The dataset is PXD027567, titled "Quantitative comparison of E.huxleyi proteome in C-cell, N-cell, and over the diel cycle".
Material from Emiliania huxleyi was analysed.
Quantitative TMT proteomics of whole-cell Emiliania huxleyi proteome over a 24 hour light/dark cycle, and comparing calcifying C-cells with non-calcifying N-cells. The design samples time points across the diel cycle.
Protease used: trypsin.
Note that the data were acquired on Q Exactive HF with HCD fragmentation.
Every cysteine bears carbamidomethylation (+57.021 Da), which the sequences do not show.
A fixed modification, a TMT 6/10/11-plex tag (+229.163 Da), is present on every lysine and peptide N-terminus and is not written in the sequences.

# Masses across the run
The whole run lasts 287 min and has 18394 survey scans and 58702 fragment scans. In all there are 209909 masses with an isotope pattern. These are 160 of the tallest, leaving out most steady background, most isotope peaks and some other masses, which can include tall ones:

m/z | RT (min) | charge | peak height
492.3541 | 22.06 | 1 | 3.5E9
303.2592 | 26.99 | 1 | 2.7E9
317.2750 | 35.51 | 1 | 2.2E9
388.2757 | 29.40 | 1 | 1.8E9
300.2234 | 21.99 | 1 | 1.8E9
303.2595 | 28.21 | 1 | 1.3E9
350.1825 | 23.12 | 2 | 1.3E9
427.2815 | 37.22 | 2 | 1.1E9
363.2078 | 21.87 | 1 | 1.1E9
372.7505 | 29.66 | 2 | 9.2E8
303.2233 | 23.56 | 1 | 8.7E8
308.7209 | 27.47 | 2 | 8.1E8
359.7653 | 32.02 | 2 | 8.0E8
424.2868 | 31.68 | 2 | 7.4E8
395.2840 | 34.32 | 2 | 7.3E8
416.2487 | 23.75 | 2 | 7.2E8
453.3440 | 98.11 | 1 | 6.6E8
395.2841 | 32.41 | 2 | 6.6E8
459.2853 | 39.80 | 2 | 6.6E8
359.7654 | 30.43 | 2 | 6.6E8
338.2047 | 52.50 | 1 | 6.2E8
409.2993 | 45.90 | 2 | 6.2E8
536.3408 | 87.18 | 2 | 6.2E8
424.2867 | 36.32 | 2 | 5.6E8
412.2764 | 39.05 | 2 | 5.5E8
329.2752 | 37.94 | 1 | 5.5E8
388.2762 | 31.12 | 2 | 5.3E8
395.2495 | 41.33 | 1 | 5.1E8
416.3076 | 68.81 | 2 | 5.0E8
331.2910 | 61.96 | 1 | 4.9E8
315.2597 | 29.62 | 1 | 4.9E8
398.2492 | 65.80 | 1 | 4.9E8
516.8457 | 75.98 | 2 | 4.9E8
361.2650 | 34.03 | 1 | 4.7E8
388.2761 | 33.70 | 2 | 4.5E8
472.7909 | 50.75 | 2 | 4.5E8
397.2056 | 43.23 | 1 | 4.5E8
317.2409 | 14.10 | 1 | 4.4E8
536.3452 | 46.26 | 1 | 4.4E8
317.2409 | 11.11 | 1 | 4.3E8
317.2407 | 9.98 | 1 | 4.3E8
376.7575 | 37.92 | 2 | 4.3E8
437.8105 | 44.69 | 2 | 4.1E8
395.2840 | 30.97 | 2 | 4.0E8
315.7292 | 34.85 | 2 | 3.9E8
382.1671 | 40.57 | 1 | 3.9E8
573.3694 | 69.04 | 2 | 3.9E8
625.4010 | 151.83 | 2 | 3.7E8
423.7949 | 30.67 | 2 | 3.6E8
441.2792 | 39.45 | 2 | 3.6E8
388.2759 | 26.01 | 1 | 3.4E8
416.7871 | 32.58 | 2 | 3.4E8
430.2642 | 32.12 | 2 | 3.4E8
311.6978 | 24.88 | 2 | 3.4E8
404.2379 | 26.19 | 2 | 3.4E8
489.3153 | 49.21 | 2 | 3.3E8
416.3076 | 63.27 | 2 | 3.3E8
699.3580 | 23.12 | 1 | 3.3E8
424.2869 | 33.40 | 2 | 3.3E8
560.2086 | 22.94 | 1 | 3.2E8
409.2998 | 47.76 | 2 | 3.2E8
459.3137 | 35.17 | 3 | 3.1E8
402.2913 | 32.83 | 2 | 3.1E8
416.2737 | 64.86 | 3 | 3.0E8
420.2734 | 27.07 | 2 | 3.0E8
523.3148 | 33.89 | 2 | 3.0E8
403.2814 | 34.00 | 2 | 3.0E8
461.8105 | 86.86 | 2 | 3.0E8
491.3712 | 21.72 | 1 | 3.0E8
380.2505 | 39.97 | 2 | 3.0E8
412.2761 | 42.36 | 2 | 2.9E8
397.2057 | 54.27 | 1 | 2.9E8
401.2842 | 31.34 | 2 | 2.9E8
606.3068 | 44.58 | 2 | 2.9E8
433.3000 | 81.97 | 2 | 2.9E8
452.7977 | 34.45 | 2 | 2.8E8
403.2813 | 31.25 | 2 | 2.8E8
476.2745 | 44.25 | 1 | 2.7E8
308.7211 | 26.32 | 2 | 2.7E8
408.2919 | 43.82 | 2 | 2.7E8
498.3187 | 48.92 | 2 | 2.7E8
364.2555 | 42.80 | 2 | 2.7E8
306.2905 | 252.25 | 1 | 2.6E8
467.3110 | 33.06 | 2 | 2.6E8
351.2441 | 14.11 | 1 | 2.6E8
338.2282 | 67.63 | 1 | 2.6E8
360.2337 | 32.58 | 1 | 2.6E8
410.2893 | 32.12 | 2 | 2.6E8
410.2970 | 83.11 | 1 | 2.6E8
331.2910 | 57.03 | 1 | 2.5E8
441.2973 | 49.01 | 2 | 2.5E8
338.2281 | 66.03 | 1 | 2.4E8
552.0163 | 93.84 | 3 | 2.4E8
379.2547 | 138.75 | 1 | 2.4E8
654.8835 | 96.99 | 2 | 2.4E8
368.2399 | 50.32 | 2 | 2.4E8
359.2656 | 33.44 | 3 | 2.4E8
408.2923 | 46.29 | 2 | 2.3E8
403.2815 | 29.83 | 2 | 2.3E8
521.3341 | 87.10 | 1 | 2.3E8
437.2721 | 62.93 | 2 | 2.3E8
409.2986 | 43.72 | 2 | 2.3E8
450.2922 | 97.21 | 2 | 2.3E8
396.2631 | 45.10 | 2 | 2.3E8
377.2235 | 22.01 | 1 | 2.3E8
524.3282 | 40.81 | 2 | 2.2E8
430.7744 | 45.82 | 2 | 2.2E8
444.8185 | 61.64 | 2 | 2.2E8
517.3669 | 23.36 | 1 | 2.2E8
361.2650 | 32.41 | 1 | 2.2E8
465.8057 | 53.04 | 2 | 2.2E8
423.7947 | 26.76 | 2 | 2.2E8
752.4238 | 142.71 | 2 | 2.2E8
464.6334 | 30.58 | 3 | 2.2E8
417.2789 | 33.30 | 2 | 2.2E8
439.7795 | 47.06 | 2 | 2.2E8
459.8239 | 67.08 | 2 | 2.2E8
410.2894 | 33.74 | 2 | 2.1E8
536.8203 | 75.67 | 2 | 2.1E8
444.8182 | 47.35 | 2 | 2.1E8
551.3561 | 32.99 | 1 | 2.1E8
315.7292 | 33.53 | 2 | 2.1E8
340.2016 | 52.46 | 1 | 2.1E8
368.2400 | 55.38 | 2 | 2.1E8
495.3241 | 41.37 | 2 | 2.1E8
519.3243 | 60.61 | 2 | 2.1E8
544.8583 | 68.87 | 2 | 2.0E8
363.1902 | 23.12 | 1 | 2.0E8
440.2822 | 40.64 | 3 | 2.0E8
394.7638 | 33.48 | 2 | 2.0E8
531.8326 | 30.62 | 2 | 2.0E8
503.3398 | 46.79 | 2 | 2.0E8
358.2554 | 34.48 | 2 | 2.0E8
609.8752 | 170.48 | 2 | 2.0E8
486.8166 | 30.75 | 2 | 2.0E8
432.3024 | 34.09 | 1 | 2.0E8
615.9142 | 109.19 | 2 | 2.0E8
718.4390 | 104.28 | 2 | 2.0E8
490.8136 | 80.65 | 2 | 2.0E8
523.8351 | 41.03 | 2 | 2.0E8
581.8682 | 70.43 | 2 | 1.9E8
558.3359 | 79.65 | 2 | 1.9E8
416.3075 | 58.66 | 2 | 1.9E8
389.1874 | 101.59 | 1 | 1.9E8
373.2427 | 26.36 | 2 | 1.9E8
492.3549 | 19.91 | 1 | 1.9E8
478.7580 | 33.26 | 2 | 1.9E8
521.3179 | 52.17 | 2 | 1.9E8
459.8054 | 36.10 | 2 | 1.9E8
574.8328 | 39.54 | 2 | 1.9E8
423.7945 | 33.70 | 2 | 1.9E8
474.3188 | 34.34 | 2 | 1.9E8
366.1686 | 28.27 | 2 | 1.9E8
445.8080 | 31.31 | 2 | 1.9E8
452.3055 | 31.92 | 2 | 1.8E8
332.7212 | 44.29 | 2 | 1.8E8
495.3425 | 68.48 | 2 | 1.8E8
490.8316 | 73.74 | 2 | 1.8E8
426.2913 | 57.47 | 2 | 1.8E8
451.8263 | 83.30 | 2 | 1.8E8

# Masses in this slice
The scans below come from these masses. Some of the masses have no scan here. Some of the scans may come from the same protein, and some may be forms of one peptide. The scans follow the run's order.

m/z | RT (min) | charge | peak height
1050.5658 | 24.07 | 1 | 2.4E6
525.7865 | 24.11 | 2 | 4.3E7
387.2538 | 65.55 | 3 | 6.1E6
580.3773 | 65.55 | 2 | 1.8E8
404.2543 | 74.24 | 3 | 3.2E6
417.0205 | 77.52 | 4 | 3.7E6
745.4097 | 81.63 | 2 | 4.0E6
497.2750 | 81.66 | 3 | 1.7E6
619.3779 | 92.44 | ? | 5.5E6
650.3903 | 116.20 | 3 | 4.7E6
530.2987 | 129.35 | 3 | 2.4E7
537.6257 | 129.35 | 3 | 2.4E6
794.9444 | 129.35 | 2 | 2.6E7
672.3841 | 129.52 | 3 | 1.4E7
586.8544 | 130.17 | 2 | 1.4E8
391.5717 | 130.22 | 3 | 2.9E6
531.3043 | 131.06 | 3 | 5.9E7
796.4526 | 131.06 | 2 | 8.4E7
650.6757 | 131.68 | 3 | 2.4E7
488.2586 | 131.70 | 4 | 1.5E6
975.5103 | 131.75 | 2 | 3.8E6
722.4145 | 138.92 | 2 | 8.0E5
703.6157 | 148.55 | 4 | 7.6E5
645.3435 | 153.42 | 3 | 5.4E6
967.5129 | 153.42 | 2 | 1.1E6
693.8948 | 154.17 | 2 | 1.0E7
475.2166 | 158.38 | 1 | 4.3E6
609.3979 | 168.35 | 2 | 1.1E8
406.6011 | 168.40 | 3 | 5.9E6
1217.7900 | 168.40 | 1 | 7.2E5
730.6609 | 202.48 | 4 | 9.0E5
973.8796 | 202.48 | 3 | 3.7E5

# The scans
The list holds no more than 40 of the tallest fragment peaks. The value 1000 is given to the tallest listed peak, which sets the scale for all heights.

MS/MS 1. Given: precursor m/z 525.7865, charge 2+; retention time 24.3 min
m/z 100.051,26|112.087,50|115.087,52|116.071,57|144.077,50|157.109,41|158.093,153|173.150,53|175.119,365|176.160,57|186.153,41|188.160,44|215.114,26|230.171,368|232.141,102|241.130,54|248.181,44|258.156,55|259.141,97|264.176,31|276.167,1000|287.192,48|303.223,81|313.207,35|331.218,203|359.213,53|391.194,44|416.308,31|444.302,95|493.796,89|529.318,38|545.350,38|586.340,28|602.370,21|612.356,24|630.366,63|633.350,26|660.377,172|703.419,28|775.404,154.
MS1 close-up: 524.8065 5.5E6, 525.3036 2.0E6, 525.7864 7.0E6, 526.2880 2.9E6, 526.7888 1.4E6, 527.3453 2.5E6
Rank 1: TITDDTR
Confidence in the match: very strong, 99%
Source protein: Phosphoglycerate kinase (PGK_1, R1FZ52)
Ion assignments: imm(R-NH3) = 112.087, y1-H2O = 157.109, y1-NH3 = 158.093, y1 = 175.119, whole tag = 230.171, y2-H2O = 258.156, y2-NH3 = 259.141, y2 = 276.167, a1 = 303.223, b1 = 331.218, y3 = 391.194, a2 = 416.308, b2 = 444.302, b3 = 545.350, b4 = 660.377, b5 = 775.404

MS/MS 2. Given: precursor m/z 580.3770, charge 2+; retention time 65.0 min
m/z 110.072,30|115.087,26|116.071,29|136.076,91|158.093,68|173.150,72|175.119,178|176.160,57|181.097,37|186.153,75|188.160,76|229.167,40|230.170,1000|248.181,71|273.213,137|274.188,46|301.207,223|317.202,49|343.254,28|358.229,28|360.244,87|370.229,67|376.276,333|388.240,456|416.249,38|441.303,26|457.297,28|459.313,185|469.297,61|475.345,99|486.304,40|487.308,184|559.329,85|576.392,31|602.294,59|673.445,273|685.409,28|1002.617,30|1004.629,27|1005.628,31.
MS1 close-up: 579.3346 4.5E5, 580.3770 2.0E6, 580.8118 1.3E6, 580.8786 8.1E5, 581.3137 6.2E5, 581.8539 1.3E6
Rank 1: ASVPTVK
Confidence in the match: very strong, 99%
Source protein: Phosphoglycerate kinase (PGK_1, R1FZ52)
Ion assignments: whole tag = 230.170, a1 = 273.213, b1 = 301.207, a2 = 360.244, b2-H2O = 370.229, y1 = 376.276, b2 = 388.240, a3 = 459.313, b3-H2O = 469.297, y2 = 475.345, b3 = 487.308, y3 = 576.392, y4 = 673.445, b5 = 685.409

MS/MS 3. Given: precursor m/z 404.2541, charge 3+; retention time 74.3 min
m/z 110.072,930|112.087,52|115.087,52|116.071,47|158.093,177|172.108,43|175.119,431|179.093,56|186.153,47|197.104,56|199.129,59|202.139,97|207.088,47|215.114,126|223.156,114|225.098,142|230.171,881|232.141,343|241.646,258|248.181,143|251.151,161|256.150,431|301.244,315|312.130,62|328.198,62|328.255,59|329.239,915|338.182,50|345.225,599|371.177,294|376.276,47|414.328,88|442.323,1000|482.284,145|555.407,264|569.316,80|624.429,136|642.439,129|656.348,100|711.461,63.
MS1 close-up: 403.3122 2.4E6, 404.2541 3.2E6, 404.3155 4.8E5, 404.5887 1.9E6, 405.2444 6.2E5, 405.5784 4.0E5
Rank 1: VLLSSHLGR
Confidence in the match: very strong, 99%
Source protein: Phosphoglycerate kinase (PGK_1, R1FZ52)
Ion assignments: imm(H) = 110.072, imm(R-NH3) = 112.087, y1-NH3 = 158.093, y1 = 175.119, internal-SH-CO = 197.104, internal-SH-H2O = 207.088, y2-NH3 = 215.114, internal-HL-CO = 223.156, internal-SH = 225.098, whole tag = 230.171, y2 = 232.141, y4²⁺ = 241.646, internal-HL = 251.151, a1 = 301.244, internal-SSH = 312.130, y3-NH3 = 328.198, b1 = 329.239, internal-SHL = 338.182, y3 = 345.225, a2 = 414.328, b2 = 442.323, y4 = 482.284, b3 = 555.407, y5 = 569.316, b4-H2O = 624.429, b4 = 642.439, y6 = 656.348, b5-H2O = 711.461

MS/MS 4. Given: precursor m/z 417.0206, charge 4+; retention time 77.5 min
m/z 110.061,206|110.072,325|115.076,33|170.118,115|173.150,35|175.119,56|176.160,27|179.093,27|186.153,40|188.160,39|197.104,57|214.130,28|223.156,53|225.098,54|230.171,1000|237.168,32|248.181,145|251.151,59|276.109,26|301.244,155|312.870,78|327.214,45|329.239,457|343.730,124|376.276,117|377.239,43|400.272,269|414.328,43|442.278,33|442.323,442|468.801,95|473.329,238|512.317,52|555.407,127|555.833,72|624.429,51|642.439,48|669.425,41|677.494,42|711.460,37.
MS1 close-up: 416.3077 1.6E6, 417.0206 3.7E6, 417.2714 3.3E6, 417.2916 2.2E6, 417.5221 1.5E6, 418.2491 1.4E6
Against scan 3, the neutral mass is about 454.31 Da heavier. Shared peaks include scan 3's b1, b2, b3 and b4. Moved by the same mass, divided by the ion's charge: scan 3's y4²⁺ to 468.801 (y6²⁺ here).
Rank 1: VLLSSHLGRPK
Confidence in the match: very strong, 99%
Source protein: Phosphoglycerate kinase (PGK_1, R1FZ52)
Ion assignments: imm(H) = 110.072, internal-SH-CO = 197.104, internal-GR = 214.130, internal-HL-CO = 223.156, internal-SH = 225.098, whole tag = 230.171, y2²⁺ = 237.168, internal-HL = 251.151, a1 = 301.244, y6³⁺ = 312.870, internal-LGR = 327.214, b1 = 329.239, y4²⁺ = 343.730, y1 = 376.276, y5²⁺ = 400.272, a2 = 414.328, b2 = 442.323, y6²⁺ = 468.801, y2 = 473.329, y7²⁺ = 512.317, b3 = 555.407, y8²⁺ = 555.833, b4-H2O = 624.429, b4 = 642.439, y4-NH3 = 669.425, b5-H2O = 711.460

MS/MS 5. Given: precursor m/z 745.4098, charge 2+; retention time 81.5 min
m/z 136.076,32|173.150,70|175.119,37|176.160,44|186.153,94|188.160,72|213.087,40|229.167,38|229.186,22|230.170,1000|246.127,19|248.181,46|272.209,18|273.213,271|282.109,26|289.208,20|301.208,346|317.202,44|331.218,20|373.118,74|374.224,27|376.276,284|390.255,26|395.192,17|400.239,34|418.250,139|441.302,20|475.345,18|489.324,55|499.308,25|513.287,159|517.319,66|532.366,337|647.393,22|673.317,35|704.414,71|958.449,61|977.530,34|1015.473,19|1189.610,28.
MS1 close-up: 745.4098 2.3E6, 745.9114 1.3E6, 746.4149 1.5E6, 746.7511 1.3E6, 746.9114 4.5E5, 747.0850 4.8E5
Rank 1: APDCIGDGVK
Confidence in the match: very strong, 99%
Source protein: Phosphoglycerate kinase (PGK_1, R1FZ52)
Ion assignments: internal-PD = 213.087, whole tag = 230.170, a1 = 273.213, b1 = 301.208, internal-PDC = 373.118, y1 = 376.276, y2 = 475.345, b3 = 513.287, y3 = 532.366, y4 = 647.393, b4 = 673.317, y5 = 704.414, b7 = 958.449, y7 = 977.530, b8 = 1015.473, y9 = 1189.610

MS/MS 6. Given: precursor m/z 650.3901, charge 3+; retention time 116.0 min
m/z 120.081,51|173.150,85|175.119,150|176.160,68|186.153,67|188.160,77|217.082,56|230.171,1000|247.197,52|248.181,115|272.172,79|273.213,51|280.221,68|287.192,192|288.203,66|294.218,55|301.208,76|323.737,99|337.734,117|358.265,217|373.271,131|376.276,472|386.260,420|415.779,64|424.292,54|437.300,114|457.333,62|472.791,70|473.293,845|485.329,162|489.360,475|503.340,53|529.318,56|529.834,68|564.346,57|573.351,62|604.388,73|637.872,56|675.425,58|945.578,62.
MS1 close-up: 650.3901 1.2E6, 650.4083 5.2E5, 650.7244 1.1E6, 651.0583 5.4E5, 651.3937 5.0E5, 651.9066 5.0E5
Rank 1: KSVGDLSEADLK
Confidence in the match: very strong, 99%
Source protein: Phosphoglycerate kinase (PGK_1, R1FZ52)
Ion assignments: internal-SE = 217.082, whole tag = 230.171, b1²⁺ = 294.218, b2²⁺ = 337.734, y1-H2O = 358.265, y1 = 376.276, b4²⁺ = 415.779, b5²⁺ = 473.293, y2 = 489.360, b6²⁺ = 529.834, b7-H2O²⁺ = 564.346, b7²⁺ = 573.351, y3 = 604.388, b8²⁺ = 637.872, y4 = 675.425, b5 = 945.578

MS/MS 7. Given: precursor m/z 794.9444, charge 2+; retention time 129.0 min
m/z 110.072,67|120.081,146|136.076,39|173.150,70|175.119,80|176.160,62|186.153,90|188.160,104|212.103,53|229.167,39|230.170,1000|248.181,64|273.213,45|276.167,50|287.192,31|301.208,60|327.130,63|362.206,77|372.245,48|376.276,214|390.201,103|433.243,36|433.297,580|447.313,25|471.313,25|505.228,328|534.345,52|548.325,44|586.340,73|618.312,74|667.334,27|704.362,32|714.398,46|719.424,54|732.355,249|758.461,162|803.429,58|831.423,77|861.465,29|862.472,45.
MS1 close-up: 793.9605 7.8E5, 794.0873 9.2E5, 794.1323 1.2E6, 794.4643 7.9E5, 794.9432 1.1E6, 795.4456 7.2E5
Rank 1: CDLNVPLDGK
Confidence in the match: very strong, 99%
Source protein: Phosphoglycerate kinase (PGK_1, R1FZ52)
Ion assignments: whole tag = 230.170, a1 = 362.206, y1 = 376.276, b1 = 390.201, y2 = 433.297, b2 = 505.228, y3 = 548.325, b3 = 618.312, a4 = 704.362, b4 = 732.355, y5 = 758.461, a5 = 803.429, b5 = 831.423

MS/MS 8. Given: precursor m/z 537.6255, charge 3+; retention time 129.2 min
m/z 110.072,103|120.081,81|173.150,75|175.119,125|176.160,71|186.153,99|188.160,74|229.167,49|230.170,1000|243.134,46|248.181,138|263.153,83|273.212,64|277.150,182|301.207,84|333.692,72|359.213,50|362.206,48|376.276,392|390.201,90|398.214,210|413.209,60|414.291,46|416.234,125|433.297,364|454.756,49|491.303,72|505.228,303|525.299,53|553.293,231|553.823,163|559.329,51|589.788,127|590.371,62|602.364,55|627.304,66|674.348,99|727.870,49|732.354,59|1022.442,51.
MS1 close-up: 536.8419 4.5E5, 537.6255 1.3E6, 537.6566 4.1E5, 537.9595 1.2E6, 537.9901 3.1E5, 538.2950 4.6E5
Relative to scan 7, the neutral mass is about 21.98 Da heavier. Recurring here: that scan's b1, b2, b4, y1 and y2.
Rank 1: CDLNVPLDGK plus a sodium ion in place of a proton (+21.982 Da), site not determined
Confidence in the match: strong, 90%
Source protein: Phosphoglycerate kinase (PGK_1, R1FZ52)
Ion assignments: whole tag = 230.170, a1 = 362.206, y1 = 376.276, b1 = 390.201, y2 = 433.297, b2 = 505.228, y8²⁺ = 553.823, b4 = 732.354

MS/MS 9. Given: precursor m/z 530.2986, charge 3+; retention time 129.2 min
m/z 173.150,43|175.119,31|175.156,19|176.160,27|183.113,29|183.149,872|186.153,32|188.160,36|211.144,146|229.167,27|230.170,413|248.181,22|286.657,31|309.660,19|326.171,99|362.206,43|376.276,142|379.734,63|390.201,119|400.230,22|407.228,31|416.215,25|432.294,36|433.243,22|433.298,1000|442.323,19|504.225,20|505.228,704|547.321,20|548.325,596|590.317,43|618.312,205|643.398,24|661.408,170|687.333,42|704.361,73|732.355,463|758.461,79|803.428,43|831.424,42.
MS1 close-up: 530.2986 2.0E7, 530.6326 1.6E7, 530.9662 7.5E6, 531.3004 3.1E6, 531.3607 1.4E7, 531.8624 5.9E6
The same neutral mass as scan 7, in a different charge state and at about the same time. Shared peaks include scan 7's b2, b3, b4, b5, y1, y2, y3 and y5.
Rank 1: CDLNVPLDGK
Confidence in the match: very strong, 99%
Source protein: Phosphoglycerate kinase (PGK_1, R1FZ52)
Ion assignments: internal-PL-CO = 183.149, internal-PL = 211.144, whole tag = 230.170, internal-PLD = 326.171, a1 = 362.206, y1 = 376.276, y5²⁺ = 379.734, b1 = 390.201, y2 = 433.298, b2 = 505.228, y3 = 548.325, a3 = 590.317, b3 = 618.312, y4-H2O = 643.398, y4 = 661.408, a4 = 704.361, b4 = 732.355, y5 = 758.461, a5 = 803.428, b5 = 831.424

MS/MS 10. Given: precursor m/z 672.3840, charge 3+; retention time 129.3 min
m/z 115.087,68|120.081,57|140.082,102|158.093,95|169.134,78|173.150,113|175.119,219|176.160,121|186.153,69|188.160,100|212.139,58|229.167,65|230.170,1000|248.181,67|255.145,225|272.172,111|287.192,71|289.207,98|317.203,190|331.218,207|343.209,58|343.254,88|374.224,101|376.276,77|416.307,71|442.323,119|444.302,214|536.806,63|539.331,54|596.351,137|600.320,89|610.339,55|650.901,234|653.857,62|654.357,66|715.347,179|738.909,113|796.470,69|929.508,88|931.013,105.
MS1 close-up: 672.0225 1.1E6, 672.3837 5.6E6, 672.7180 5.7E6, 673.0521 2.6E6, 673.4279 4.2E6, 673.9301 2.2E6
Rank 1: SGPEDKFSLGPVAPR
Confidence in the match: very strong, 99%
Source protein: Phosphoglycerate kinase (PGK_1, R1FZ52)
Ion assignments: imm(F) = 120.081, y1-NH3 = 158.093, y1 = 175.119, whole tag = 230.170, y2-NH3 = 255.145, y2 = 272.172, a1 = 289.207, b1 = 317.203, y3 = 343.209, b2 = 374.224, b6²⁺ = 536.806, y5 = 539.331, y6 = 596.351, b4 = 600.320, b7²⁺ = 610.339, y10²⁺ = 650.901, b8²⁺ = 653.857, b8²⁺ M+1 = 654.357, b5 = 715.347, b10²⁺ = 738.909, y8 = 796.470

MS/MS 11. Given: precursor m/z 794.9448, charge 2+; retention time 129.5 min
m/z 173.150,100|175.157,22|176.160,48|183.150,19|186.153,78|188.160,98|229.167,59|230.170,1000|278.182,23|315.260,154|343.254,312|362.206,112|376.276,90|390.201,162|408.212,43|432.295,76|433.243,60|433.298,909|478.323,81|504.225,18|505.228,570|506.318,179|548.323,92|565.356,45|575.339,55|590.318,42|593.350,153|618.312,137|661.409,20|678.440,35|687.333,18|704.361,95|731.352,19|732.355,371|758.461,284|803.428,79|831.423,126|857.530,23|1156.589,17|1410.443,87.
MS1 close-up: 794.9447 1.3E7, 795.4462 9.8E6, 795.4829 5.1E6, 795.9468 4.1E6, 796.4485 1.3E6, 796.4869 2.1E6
The same precursor as scan 7. Shared peaks include scan 7's b2, b3, b4, b5, y1, y2, y3 and y5.
Rank 1: CDLNVPLDGK
Confidence in the match: very strong, 99%
Source protein: Phosphoglycerate kinase (PGK_1, R1FZ52)
Ion assignments: whole tag = 230.170, a1 = 362.206, y1 = 376.276, b1 = 390.201, y2 = 433.298, b2 = 505.228, y3 = 548.323, a3 = 590.318, b3 = 618.312, y4 = 661.409, a4 = 704.361, b4 = 732.355, y5 = 758.461, a5 = 803.428, b5 = 831.423, y6 = 857.530, b8 = 1156.589

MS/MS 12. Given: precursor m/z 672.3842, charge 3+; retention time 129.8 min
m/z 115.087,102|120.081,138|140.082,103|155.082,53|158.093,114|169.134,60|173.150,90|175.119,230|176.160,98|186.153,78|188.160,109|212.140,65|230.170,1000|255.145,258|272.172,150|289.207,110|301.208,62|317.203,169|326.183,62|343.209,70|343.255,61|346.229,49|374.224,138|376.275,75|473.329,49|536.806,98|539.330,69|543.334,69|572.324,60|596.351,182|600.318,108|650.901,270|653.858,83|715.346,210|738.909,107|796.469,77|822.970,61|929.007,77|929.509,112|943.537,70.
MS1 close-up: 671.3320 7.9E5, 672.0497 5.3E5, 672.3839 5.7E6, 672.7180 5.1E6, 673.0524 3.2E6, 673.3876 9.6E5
The same precursor as scan 10. Recurring here: scan 10's b10²⁺, y1, y2, y3, y5, y6, y8 and y10²⁺.
Rank 1: SGPEDKFSLGPVAPR
Confidence in the match: very strong, 99%
Source protein: Phosphoglycerate kinase (PGK_1, R1FZ52)
Ion assignments: imm(F) = 120.081, internal-GP = 155.082, y1-NH3 = 158.093, y1 = 175.119, whole tag = 230.170, y2-NH3 = 255.145, y2 = 272.172, a1 = 289.207, b1 = 317.203, y3-NH3 = 326.183, y3 = 343.209, a2 = 346.229, b2 = 374.224, b6²⁺ = 536.806, y5 = 539.330, a4 = 572.324, y6 = 596.351, b4 = 600.318, y10²⁺ = 650.901, b8²⁺ = 653.858, b5 = 715.346, b10²⁺ = 738.909, y8 = 796.469, y9 = 943.537

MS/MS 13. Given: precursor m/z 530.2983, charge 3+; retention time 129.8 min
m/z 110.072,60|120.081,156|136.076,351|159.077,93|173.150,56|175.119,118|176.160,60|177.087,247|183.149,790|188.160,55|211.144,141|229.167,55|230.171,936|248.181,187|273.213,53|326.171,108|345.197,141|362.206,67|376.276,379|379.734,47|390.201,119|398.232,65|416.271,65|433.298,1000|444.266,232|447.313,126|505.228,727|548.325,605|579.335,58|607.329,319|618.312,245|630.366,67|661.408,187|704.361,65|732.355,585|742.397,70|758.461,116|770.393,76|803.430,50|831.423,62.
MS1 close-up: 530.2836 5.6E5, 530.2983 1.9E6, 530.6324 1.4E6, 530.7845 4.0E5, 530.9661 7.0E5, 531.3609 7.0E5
Same precursor as scan 9. The peaks in common include that scan's b4, b5, y1, y2, y3, y4, y5 and y5²⁺.
Rank 1: CDLNVPLDGK
Confidence in the match: very strong, 99%
Source protein: Phosphoglycerate kinase (PGK_1, R1FZ52)
Ion assignments: internal-PL-CO = 183.149, internal-PL = 211.144, whole tag = 230.171, internal-PLD = 326.171, a1 = 362.206, y1 = 376.276, y5²⁺ = 379.734, b1 = 390.201, y2-NH3 = 416.271, y2 = 433.298, b2 = 505.228, y3 = 548.325, b3 = 618.312, y4 = 661.408, a4 = 704.361, b4 = 732.355, y5 = 758.461, a5 = 803.430, b5 = 831.423

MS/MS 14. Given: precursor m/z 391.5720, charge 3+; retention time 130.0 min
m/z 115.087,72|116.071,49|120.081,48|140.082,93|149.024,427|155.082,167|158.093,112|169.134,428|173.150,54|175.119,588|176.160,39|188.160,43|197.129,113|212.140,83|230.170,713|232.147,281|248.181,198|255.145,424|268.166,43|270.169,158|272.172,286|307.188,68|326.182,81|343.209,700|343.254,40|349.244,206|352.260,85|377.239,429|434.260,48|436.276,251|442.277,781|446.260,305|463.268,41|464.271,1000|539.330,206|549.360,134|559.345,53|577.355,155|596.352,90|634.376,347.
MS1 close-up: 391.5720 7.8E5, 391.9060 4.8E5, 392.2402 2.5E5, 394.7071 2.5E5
Against scan 10, the neutral mass is about 842.44 Da lighter. Shared peaks include scan 10's y1, y2, y3, y5 and y6.
Rank 1: FSLGPVAPR
Confidence in the match: very strong, 99%
Source protein: Phosphoglycerate kinase (PGK_1, R1FZ52)
Ion assignments: imm(F) = 120.081, internal-GP = 155.082, y1-NH3 = 158.093, internal-PV-CO = 169.134, y1 = 175.119, internal-PV = 197.129, whole tag = 230.170, y2-NH3 = 255.145, internal-LGP = 268.166, y5²⁺ = 270.169, y2 = 272.172, y3-NH3 = 326.182, y3 = 343.209, a1 = 349.244, b1 = 377.239, a2 = 436.276, y4 = 442.277, b2-H2O = 446.260, b2 = 464.271, y5 = 539.330, a3 = 549.360, b3-H2O = 559.345, b3 = 577.355, y6 = 596.352, b4 = 634.376

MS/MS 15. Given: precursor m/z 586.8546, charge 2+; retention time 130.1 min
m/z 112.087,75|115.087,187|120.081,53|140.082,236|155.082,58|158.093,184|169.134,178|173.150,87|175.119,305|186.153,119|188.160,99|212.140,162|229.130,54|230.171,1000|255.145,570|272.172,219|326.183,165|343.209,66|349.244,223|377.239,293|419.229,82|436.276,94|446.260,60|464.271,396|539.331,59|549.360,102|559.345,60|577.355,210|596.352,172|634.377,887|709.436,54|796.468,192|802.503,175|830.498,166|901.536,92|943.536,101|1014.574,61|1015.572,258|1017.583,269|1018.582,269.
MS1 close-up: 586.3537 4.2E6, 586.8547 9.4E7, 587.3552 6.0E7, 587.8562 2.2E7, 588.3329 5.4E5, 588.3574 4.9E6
Same neutral mass as scan 14, at another charge and at about the same time. Recurring here: scan 14's b2, b3, b4, y1, y2, y3, y5 and y6.
Rank 1: FSLGPVAPR
Confidence in the match: very strong, 99%
Source protein: Phosphoglycerate kinase (PGK_1, R1FZ52)
Ion assignments: imm(R-NH3) = 112.087, imm(F) = 120.081, internal-GP = 155.082, y1-NH3 = 158.093, y1 = 175.119, whole tag = 230.171, y2-NH3 = 255.145, y2 = 272.172, y3-NH3 = 326.183, y3 = 343.209, a1 = 349.244, b1 = 377.239, a2 = 436.276, b2-H2O = 446.260, b2 = 464.271, y5 = 539.331, a3 = 549.360, b3-H2O = 559.345, b3 = 577.355, y6 = 596.352, b4 = 634.377, y7 = 709.436, y8 = 796.468, a6 = 802.503, b6 = 830.498, b7 = 901.536

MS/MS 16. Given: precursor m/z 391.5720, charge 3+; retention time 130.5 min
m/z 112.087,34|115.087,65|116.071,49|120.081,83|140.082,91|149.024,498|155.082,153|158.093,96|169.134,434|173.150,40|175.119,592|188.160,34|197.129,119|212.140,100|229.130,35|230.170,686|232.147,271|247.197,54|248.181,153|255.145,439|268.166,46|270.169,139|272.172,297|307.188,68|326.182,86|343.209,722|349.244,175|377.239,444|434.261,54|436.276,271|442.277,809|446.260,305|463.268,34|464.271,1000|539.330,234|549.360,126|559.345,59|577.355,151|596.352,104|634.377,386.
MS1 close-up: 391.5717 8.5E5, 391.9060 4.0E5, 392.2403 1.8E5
The same precursor as scan 14. The peaks in common include scan 14's b4, y1, y2, y3, y4, y5, y5²⁺ and y6.
Rank 1: FSLGPVAPR
Confidence in the match: very strong, 99%
Source protein: Phosphoglycerate kinase (PGK_1, R1FZ52)
Ion assignments: imm(R-NH3) = 112.087, imm(F) = 120.081, internal-GP = 155.082, y1-NH3 = 158.093, internal-PV-CO = 169.134, y1 = 175.119, internal-PV = 197.129, whole tag = 230.170, y2-NH3 = 255.145, internal-LGP = 268.166, y5²⁺ = 270.169, y2 = 272.172, y3-NH3 = 326.182, y3 = 343.209, a1 = 349.244, b1 = 377.239, a2 = 436.276, y4 = 442.277, b2-H2O = 446.260, b2 = 464.271, y5 = 539.330, a3 = 549.360, b3-H2O = 559.345, b3 = 577.355, y6 = 596.352, b4 = 634.377

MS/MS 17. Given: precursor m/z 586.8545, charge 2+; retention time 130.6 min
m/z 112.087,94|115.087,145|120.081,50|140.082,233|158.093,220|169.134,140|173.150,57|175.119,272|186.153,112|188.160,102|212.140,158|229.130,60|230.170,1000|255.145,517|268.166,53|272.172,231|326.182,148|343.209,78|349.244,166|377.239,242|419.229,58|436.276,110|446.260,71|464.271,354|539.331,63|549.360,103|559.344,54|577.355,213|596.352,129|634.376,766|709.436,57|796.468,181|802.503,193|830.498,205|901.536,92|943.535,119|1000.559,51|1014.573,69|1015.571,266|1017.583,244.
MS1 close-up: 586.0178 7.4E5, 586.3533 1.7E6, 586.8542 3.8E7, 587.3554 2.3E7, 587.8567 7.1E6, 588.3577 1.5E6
Same precursor as scan 15. Shared peaks include that scan's b7, y1, y2, y3, y5, y6, y7 and y8.
Rank 1: FSLGPVAPR
Confidence in the match: very strong, 99%
Source protein: Phosphoglycerate kinase (PGK_1, R1FZ52)
Ion assignments: imm(R-NH3) = 112.087, imm(F) = 120.081, y1-NH3 = 158.093, y1 = 175.119, whole tag = 230.170, y2-NH3 = 255.145, internal-LGP = 268.166, y2 = 272.172, y3-NH3 = 326.182, y3 = 343.209, a1 = 349.244, b1 = 377.239, a2 = 436.276, b2-H2O = 446.260, b2 = 464.271, y5 = 539.331, a3 = 549.360, b3-H2O = 559.344, b3 = 577.355, y6 = 596.352, b4 = 634.376, y7 = 709.436, y8 = 796.468, a6 = 802.503, b6 = 830.498, b7 = 901.536

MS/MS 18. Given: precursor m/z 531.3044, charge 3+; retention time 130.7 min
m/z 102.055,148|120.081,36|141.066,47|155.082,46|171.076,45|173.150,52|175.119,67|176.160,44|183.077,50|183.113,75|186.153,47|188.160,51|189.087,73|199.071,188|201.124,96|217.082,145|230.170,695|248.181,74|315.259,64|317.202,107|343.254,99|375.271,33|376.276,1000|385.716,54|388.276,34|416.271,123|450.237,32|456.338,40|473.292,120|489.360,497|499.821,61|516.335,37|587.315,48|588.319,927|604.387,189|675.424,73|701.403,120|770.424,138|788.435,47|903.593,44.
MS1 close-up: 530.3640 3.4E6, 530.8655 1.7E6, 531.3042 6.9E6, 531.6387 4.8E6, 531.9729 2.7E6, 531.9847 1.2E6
Against scan 6, this peptide measures about 357.26 Da lighter. Recurring here: that scan's y1, y2, y3 and y4. Moved by the same mass: that scan's b5 to 588.319 (b4 here).
Rank 1: SVGDLSEADLK
Confidence in the match: very strong, 99%
Source protein: Phosphoglycerate kinase (PGK_1, R1FZ52)
Ion assignments: imm(E) = 102.055, internal-LS-H2O = 183.113, internal-SE-CO = 189.087, internal-SE-H2O = 199.071, internal-LS = 201.124, internal-SE = 217.082, whole tag = 230.170, b1 = 317.202, y1 = 376.276, a2 = 388.276, b2 = 416.271, b3 = 473.292, y2 = 489.360, b4 = 588.319, y3 = 604.387, y4 = 675.424, b5 = 701.403, b6-H2O = 770.424, b6 = 788.435

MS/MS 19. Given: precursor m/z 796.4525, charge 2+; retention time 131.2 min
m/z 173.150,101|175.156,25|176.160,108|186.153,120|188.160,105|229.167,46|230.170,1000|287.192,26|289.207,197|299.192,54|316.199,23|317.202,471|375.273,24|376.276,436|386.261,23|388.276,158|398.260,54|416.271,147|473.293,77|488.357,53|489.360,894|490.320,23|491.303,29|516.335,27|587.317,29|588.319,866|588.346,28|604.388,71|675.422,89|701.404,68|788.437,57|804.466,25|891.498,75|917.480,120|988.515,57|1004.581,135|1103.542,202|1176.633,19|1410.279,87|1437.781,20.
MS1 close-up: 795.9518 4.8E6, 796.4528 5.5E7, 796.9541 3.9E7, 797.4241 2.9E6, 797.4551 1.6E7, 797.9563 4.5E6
Same neutral mass as scan 18, in a different charge state and at about the same time. The peaks in common include scan 18's b3, b4, b5, b6, y1, y2, y3 and y4.
Rank 1: SVGDLSEADLK
Confidence in the match: very strong, 99%
Source protein: Phosphoglycerate kinase (PGK_1, R1FZ52)
Ion assignments: whole tag = 230.170, a1 = 289.207, b1 = 317.202, y1 = 376.276, a2 = 388.276, b2-H2O = 398.260, b2 = 416.271, b3 = 473.293, y2 = 489.360, b4 = 588.319, y3 = 604.388, y4 = 675.422, b5 = 701.404, b6 = 788.437, y5 = 804.466, y6 = 891.498, b7 = 917.480, b8 = 988.515, y7 = 1004.581, b9 = 1103.542, y9 = 1176.633

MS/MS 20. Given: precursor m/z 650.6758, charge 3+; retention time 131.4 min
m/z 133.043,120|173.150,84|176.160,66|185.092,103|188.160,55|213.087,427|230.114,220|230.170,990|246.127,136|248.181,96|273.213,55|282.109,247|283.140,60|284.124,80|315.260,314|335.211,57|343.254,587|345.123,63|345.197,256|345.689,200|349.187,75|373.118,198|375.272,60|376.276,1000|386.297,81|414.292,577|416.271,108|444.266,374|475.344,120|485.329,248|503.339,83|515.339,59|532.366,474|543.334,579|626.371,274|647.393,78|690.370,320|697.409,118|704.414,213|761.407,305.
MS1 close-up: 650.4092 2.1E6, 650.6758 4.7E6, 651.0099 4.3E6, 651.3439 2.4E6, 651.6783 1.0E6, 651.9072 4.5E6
Relative to scan 5, the neutral mass is about 460.20 Da heavier. The peaks in common include scan 5's y1, y2, y3, y4 and y5. Moved by the same mass: that scan's b1 to 761.407 (b5 here).
Rank 1: DVVM(+15.99)APDCIGDGVK
Confidence in the match: very strong, 99%
Source protein: Phosphoglycerate kinase (PGK_1, R1FZ52)
Ion assignments: imm(C(cam)) = 133.043, internal-PD-CO = 185.092, internal-PD = 213.087, whole tag = 230.170, internal-APD = 284.124, b1 = 345.197, internal-PDC = 373.118, y1 = 376.276, a2 = 416.271, b2 = 444.266, y2 = 475.344, a3 = 515.339, y3 = 532.366, b3 = 543.334, b4-CH4SO = 626.371, y4 = 647.393, b4 = 690.370, b5-CH4SO = 697.409, y5 = 704.414, b5 = 761.407

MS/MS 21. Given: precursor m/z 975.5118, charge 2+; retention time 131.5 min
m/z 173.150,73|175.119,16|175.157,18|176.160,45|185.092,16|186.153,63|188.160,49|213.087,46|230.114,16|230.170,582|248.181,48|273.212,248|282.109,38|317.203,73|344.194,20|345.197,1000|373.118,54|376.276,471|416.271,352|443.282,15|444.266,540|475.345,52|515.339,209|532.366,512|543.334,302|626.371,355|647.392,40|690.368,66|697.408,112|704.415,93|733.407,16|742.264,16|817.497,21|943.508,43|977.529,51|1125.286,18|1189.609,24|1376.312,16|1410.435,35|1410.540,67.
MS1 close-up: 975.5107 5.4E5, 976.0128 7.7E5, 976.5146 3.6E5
The same neutral mass as scan 20, at another charge and at about the same time. Recurring here: scan 20's b2, b3, b4, y1, y2, y3, y4 and y5.
Rank 1: DVVM(+15.99)APDCIGDGVK
Confidence in the match: very strong, 99%
Source protein: Phosphoglycerate kinase (PGK_1, R1FZ52)
Ion assignments: internal-PD-CO = 185.092, internal-PD = 213.087, whole tag = 230.170, a1 = 317.203, b1 = 345.197, internal-PDC = 373.118, y1 = 376.276, a2 = 416.271, b2 = 444.266, y2 = 475.345, a3 = 515.339, y3 = 532.366, b3 = 543.334, b4-CH4SO = 626.371, y4 = 647.392, b4 = 690.368, b5-CH4SO = 697.408, y5 = 704.415, y6 = 817.497, prec-CH4SO²⁺ = 943.508, y7 = 977.529, y9 = 1189.609

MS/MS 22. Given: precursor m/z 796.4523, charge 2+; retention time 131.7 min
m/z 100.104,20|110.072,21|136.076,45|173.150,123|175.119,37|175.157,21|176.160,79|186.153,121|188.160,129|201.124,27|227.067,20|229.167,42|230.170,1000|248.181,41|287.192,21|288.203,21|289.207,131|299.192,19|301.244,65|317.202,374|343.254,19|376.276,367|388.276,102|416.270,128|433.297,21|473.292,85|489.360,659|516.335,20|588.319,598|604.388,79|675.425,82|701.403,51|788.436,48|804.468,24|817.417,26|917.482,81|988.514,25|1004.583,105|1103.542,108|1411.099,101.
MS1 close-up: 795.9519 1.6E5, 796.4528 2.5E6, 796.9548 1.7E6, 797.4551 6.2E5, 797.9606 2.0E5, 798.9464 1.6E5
The same precursor as scan 19. Shared peaks include that scan's b8, b9, y1, y2, y3, y4, y5 and y7.
Rank 1: SVGDLSEADLK
Confidence in the match: very strong, 99%
Source protein: Phosphoglycerate kinase (PGK_1, R1FZ52)
Ion assignments: internal-LS = 201.124, whole tag = 230.170, a1 = 289.207, b1 = 317.202, y1 = 376.276, a2 = 388.276, b2 = 416.270, b3 = 473.292, y2 = 489.360, b4 = 588.319, y3 = 604.388, y4 = 675.425, b5 = 701.403, b6 = 788.436, y5 = 804.468, b7 = 917.482, b8 = 988.514, y7 = 1004.583, b9 = 1103.542

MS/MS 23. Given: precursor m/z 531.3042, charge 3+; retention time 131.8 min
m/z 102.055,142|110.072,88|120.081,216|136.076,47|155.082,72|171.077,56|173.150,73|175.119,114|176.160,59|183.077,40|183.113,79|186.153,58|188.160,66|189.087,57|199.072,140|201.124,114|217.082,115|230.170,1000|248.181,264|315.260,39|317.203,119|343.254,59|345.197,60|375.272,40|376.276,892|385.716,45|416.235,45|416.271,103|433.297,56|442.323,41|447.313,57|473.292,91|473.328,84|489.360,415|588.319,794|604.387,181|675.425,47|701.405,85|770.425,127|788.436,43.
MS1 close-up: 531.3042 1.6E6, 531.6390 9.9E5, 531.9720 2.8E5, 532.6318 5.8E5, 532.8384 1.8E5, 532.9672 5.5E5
Same neutral mass as scan 19, at another charge. Shared peaks include scan 19's b3, b4, b5, b6, y1, y2, y3 and y4.
Rank 1: SVGDLSEADLK
Confidence in the match: very strong, 99%
Source protein: Phosphoglycerate kinase (PGK_1, R1FZ52)
Ion assignments: imm(E) = 102.055, internal-LS-H2O = 183.113, internal-SE-CO = 189.087, internal-SE-H2O = 199.072, internal-LS = 201.124, internal-SE = 217.082, whole tag = 230.170, b1 = 317.203, y1 = 376.276, b2 = 416.271, b3 = 473.292, y2 = 489.360, b4 = 588.319, y3 = 604.387, y4 = 675.425, b5 = 701.405, b6-H2O = 770.425, b6 = 788.436

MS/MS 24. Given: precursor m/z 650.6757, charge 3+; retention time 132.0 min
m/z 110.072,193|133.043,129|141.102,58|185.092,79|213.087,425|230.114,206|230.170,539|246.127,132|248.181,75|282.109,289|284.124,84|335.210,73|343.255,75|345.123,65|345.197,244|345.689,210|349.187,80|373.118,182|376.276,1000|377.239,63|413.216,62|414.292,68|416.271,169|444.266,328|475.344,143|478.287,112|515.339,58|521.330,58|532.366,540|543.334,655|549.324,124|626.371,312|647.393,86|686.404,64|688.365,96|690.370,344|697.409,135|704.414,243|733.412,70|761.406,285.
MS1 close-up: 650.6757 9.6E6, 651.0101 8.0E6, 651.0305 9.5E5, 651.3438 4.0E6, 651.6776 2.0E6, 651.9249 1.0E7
Same precursor as scan 20. Shared peaks include scan 20's b3, b4, b5, y1, y2, y3, y4 and y5.
Rank 1: DVVM(+15.99)APDCIGDGVK
Confidence in the match: very strong, 99%
Source protein: Phosphoglycerate kinase (PGK_1, R1FZ52)
Ion assignments: imm(C(cam)) = 133.043, internal-PD-CO = 185.092, internal-PD = 213.087, whole tag = 230.170, internal-APD = 284.124, b1 = 345.197, internal-PDC = 373.118, y1 = 376.276, a2 = 416.271, b2 = 444.266, y2 = 475.344, a3 = 515.339, y3 = 532.366, b3 = 543.334, b4-CH4SO = 626.371, y4 = 647.393, y5-H2O = 686.404, b4 = 690.370, b5-CH4SO = 697.409, y5 = 704.414, a5 = 733.412, b5 = 761.406

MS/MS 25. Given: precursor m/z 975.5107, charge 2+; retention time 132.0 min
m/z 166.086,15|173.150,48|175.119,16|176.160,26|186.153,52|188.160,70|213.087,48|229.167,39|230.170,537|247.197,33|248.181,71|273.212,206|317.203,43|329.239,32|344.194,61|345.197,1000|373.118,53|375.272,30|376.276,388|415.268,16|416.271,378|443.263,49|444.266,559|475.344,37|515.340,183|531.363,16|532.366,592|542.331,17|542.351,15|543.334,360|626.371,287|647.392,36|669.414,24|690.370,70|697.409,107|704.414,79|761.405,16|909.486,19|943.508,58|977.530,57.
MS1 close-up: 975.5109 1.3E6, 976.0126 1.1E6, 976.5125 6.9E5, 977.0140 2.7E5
The same neutral mass as scan 20, at another charge. Shared peaks include that scan's b3, b4, b5, y1, y2, y3, y4 and y5.
Rank 1: DVVM(+15.99)APDCIGDGVK
Confidence in the match: very strong, 99%
Source protein: Phosphoglycerate kinase (PGK_1, R1FZ52)
Ion assignments: internal-PD = 213.087, whole tag = 230.170, a1 = 317.203, b1 = 345.197, internal-PDC = 373.118, y1 = 376.276, a2 = 416.271, b2 = 444.266, y2 = 475.344, a3 = 515.340, y3 = 532.366, b3 = 543.334, b4-CH4SO = 626.371, y4 = 647.392, b4 = 690.370, b5-CH4SO = 697.409, y5 = 704.414, b5 = 761.405, b7-CH4SO = 909.486, prec-CH4SO²⁺ = 943.508, y7 = 977.530

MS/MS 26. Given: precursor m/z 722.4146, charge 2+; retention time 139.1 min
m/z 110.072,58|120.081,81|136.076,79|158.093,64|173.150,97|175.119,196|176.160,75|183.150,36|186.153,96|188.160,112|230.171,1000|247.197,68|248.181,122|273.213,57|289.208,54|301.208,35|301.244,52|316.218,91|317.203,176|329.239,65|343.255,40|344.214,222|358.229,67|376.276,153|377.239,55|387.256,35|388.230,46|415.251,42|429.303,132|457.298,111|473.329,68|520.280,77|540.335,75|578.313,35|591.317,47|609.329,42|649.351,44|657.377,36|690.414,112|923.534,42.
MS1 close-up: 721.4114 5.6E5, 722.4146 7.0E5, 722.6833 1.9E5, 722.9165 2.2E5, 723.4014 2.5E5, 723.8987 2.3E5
Rank 1: unidentified

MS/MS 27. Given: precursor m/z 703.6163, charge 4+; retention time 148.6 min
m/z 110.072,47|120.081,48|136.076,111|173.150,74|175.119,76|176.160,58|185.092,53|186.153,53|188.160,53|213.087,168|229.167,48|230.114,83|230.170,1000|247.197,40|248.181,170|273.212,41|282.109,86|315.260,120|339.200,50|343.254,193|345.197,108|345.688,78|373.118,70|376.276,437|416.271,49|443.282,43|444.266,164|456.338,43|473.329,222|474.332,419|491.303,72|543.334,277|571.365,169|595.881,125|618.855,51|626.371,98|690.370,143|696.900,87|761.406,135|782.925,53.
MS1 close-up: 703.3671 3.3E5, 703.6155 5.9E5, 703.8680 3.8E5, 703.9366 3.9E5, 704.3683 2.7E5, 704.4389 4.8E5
Rank 1: DVVM(+15.99)APDCIGDGVKECVDK at M+1
Confidence in the match: very strong, 99%
Source protein: Phosphoglycerate kinase (PGK_1, R1FZ52)
Ion assignments: whole tag = 230.170, b1 = 345.197, internal-PDC = 373.118, y1 = 376.276, a2 = 416.271, b2 = 444.266, y2 = 491.303, b3 = 543.334, y6²⁺ = 618.855, b4-CH4SO = 626.371, b4 = 690.370, y8²⁺ = 696.900, b5 = 761.406, y10²⁺ = 782.925

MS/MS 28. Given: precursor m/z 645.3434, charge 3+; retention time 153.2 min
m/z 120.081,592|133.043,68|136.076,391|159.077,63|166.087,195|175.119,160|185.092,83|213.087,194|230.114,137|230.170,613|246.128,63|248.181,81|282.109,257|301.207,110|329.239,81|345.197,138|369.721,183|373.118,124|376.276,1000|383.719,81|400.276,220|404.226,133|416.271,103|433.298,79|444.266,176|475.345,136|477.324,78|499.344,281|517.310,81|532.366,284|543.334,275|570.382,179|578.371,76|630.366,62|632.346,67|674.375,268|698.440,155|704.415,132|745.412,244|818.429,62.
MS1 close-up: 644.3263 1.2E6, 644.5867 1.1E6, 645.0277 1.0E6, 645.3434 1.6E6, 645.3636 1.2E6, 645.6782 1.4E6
Relative to scan 24, the neutral mass is about 16.00 Da lighter. Recurring here: scan 24's b1, b2, b3, y1, y2, y3 and y5. Shifted by that mass: that scan's b4 to 674.375, b5 to 745.412.
Rank 1: DVVMAPDCIGDGVK
Confidence in the match: very strong, 99%
Source protein: Phosphoglycerate kinase (PGK_1, R1FZ52)
Ion assignments: imm(C(cam)) = 133.043, whole tag = 230.170, b1 = 345.197, internal-PDC = 373.118, y1 = 376.276, a2 = 416.271, b2 = 444.266, y2 = 475.345, y3 = 532.366, b3 = 543.334, y4-NH3 = 630.366, b4 = 674.375, y5 = 704.415, b5 = 745.412
Apparently also in the isolation window: AVVAQYNAEQLITQR/3 at m/z 645.03, with y1 = 175.119, b2 = 400.276, y3 = 404.226, b3 = 499.344, y4 = 517.310, b4 = 570.382, b5 = 698.440

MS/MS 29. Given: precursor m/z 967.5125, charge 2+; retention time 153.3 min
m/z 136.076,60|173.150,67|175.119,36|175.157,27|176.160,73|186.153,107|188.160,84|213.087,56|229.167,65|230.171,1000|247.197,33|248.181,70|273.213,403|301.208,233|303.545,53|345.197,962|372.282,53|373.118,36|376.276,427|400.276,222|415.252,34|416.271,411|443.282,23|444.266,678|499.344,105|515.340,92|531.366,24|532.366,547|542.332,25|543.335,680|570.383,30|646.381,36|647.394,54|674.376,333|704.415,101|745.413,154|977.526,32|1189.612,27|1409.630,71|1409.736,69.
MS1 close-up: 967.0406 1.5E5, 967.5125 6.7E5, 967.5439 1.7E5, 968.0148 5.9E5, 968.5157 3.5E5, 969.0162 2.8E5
The same neutral mass as scan 28, at another charge and at about the same time. Recurring here: scan 28's b1, b2, b3, b4, b5, y1, y3 and y5.
Rank 1: DVVMAPDCIGDGVK
Confidence in the match: very strong, 99%
Source protein: Phosphoglycerate kinase (PGK_1, R1FZ52)
Ion assignments: internal-PD = 213.087, whole tag = 230.171, b1 = 345.197, internal-PDC = 373.118, y1 = 376.276, a2 = 416.271, b2 = 444.266, a3 = 515.340, y3 = 532.366, b3 = 543.335, a4 = 646.381, y4 = 647.394, b4 = 674.376, y5 = 704.415, b5 = 745.413, y7 = 977.526, y9 = 1189.612

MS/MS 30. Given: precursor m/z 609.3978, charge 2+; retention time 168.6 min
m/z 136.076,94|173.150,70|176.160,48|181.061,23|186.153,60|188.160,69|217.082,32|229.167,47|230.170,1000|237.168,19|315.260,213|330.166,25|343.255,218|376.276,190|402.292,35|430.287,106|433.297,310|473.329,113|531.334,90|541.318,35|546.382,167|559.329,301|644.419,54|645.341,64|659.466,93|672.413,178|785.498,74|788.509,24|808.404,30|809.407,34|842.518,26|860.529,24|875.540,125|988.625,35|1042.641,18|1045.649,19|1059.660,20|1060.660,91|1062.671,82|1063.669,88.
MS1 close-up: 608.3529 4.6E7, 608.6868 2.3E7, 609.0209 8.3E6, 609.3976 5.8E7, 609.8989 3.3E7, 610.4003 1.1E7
Rank 1: LSELLGK
Confidence in the match: very strong, 98%
Source protein: Phosphoglycerate kinase (PGK_1, R1FZ52)
Ion assignments: internal-SE = 217.082, whole tag = 230.170, a1 = 315.260, internal-SEL = 330.166, b1 = 343.255, y1 = 376.276, a2 = 402.292, b2 = 430.287, y2 = 433.297, a3 = 531.334, b3-H2O = 541.318, y3 = 546.382, b3 = 559.329, a4 = 644.419, y4 = 659.466, b4 = 672.413, b5 = 785.498, y5 = 788.509, b6 = 842.518, y6 = 875.540

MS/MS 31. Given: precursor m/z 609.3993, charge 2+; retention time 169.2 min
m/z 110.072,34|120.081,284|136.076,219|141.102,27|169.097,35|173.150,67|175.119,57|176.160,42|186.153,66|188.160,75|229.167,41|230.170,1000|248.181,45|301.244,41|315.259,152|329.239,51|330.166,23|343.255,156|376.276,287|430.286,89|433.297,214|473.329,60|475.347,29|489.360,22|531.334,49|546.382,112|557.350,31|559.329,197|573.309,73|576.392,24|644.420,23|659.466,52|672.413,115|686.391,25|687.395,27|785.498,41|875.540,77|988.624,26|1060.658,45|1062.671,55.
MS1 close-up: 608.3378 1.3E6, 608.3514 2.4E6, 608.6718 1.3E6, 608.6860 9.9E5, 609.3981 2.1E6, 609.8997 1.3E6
Same precursor as scan 30. Shared peaks include that scan's b3, b4, b5, y1, y2, y3, y4 and y6.
Rank 1: LSELLGK
Confidence in the match: very strong, 98%
Source protein: Phosphoglycerate kinase (PGK_1, R1FZ52)
Ion assignments: whole tag = 230.170, a1 = 315.259, internal-SEL = 330.166, b1 = 343.255, y1 = 376.276, b2 = 430.286, y2 = 433.297, a3 = 531.334, y3 = 546.382, b3 = 559.329, a4 = 644.420, y4 = 659.466, b4 = 672.413, b5 = 785.498, y6 = 875.540

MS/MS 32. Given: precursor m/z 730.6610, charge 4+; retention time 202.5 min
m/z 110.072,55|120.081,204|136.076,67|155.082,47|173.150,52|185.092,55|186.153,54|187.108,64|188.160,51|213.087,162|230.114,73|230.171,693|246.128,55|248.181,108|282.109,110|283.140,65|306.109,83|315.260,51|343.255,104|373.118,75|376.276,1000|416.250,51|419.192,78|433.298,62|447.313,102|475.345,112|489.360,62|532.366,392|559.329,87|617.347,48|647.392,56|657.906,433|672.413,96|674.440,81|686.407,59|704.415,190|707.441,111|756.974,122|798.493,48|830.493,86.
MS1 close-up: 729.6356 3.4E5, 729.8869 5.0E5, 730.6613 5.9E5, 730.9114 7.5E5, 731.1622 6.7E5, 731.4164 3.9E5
Compared with scan 21, this peptide measures about 969.61 Da heavier. Shared peaks include scan 21's y1, y2, y3, y4 and y5.
Rank 1: LSELLGKDVVM(+15.99)APDCIGDGVK
Confidence in the match: very strong, 99%
Source protein: Phosphoglycerate kinase (PGK_1, R1FZ52)
Ion assignments: internal-PD-CO = 185.092, internal-PD = 213.087, whole tag = 230.171, a1 = 315.260, b1 = 343.255, internal-PDC = 373.118, y1 = 376.276, y2 = 475.345, y3 = 532.366, b3 = 559.329, y4 = 647.392, b8²⁺ = 657.906, b4 = 672.413, y5-H2O = 686.407, y5 = 704.415, b9²⁺ = 707.441, b10²⁺ = 756.974, b11²⁺ = 830.493

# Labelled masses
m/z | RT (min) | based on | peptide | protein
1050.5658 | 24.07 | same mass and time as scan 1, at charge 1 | TITDDTR | Phosphoglycerate kinase (R1FZ52)
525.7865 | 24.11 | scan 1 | TITDDTR | Phosphoglycerate kinase (R1FZ52)
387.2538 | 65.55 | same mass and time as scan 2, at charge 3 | ASVPTVK | Phosphoglycerate kinase (R1FZ52)
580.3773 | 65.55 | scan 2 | ASVPTVK | Phosphoglycerate kinase (R1FZ52)
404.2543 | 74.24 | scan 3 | VLLSSHLGR | Phosphoglycerate kinase (R1FZ52)
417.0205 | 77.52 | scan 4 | VLLSSHLGRPK | Phosphoglycerate kinase (R1FZ52)
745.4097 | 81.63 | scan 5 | APDCIGDGVK | Phosphoglycerate kinase (R1FZ52)
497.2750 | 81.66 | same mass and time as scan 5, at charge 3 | APDCIGDGVK | Phosphoglycerate kinase (R1FZ52)
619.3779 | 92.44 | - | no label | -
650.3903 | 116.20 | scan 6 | KSVGDLSEADLK | Phosphoglycerate kinase (R1FZ52)
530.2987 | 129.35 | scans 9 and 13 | CDLNVPLDGK | Phosphoglycerate kinase (R1FZ52)
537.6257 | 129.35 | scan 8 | CDLNVPLDGK plus a sodium ion in place of a proton (+21.982 Da), site not determined | Phosphoglycerate kinase (R1FZ52)
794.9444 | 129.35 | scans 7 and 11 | CDLNVPLDGK | Phosphoglycerate kinase (R1FZ52)
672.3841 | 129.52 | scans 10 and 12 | SGPEDKFSLGPVAPR | Phosphoglycerate kinase (R1FZ52)
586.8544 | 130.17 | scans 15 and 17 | FSLGPVAPR | Phosphoglycerate kinase (R1FZ52)
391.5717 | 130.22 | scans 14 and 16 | FSLGPVAPR | Phosphoglycerate kinase (R1FZ52)
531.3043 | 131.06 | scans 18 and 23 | SVGDLSEADLK | Phosphoglycerate kinase (R1FZ52)
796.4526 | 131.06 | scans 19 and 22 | SVGDLSEADLK | Phosphoglycerate kinase (R1FZ52)
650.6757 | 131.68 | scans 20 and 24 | DVVM(+15.99)APDCIGDGVK | Phosphoglycerate kinase (R1FZ52)
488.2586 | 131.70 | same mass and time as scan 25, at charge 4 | DVVM(+15.99)APDCIGDGVK | Phosphoglycerate kinase (R1FZ52)
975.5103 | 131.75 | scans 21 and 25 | DVVM(+15.99)APDCIGDGVK | Phosphoglycerate kinase (R1FZ52)
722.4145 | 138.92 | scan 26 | no label | -
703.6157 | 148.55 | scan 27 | DVVM(+15.99)APDCIGDGVKECVDK at M+1 | Phosphoglycerate kinase (R1FZ52)
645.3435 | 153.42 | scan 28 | DVVMAPDCIGDGVK | Phosphoglycerate kinase (R1FZ52)
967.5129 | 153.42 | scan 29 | DVVMAPDCIGDGVK | Phosphoglycerate kinase (R1FZ52)
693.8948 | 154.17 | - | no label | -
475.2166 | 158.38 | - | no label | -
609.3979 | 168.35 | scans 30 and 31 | LSELLGK | Phosphoglycerate kinase (R1FZ52)
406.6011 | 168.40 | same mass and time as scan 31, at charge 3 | LSELLGK | Phosphoglycerate kinase (R1FZ52)
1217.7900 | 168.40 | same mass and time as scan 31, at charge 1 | LSELLGK | Phosphoglycerate kinase (R1FZ52)
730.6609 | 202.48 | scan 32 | LSELLGKDVVM(+15.99)APDCIGDGVK | Phosphoglycerate kinase (R1FZ52)
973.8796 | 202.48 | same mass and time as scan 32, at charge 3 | LSELLGKDVVM(+15.99)APDCIGDGVK | Phosphoglycerate kinase (R1FZ52)

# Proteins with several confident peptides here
- Scans 1, 2, 3, 4, 5, 6, 7, 8, 9, 10, 11, 12, 13, 14, 15, 16, 17, 18, 19, 20, 21, 22, 23, 24, 25, 27, 28, 29, 30, 31 and 32: 14 peptides of Phosphoglycerate kinase (PGK_1, R1FZ52). These scans cover residues 40-51, 59-75, 78-84 and 93-144 of its 269 residues.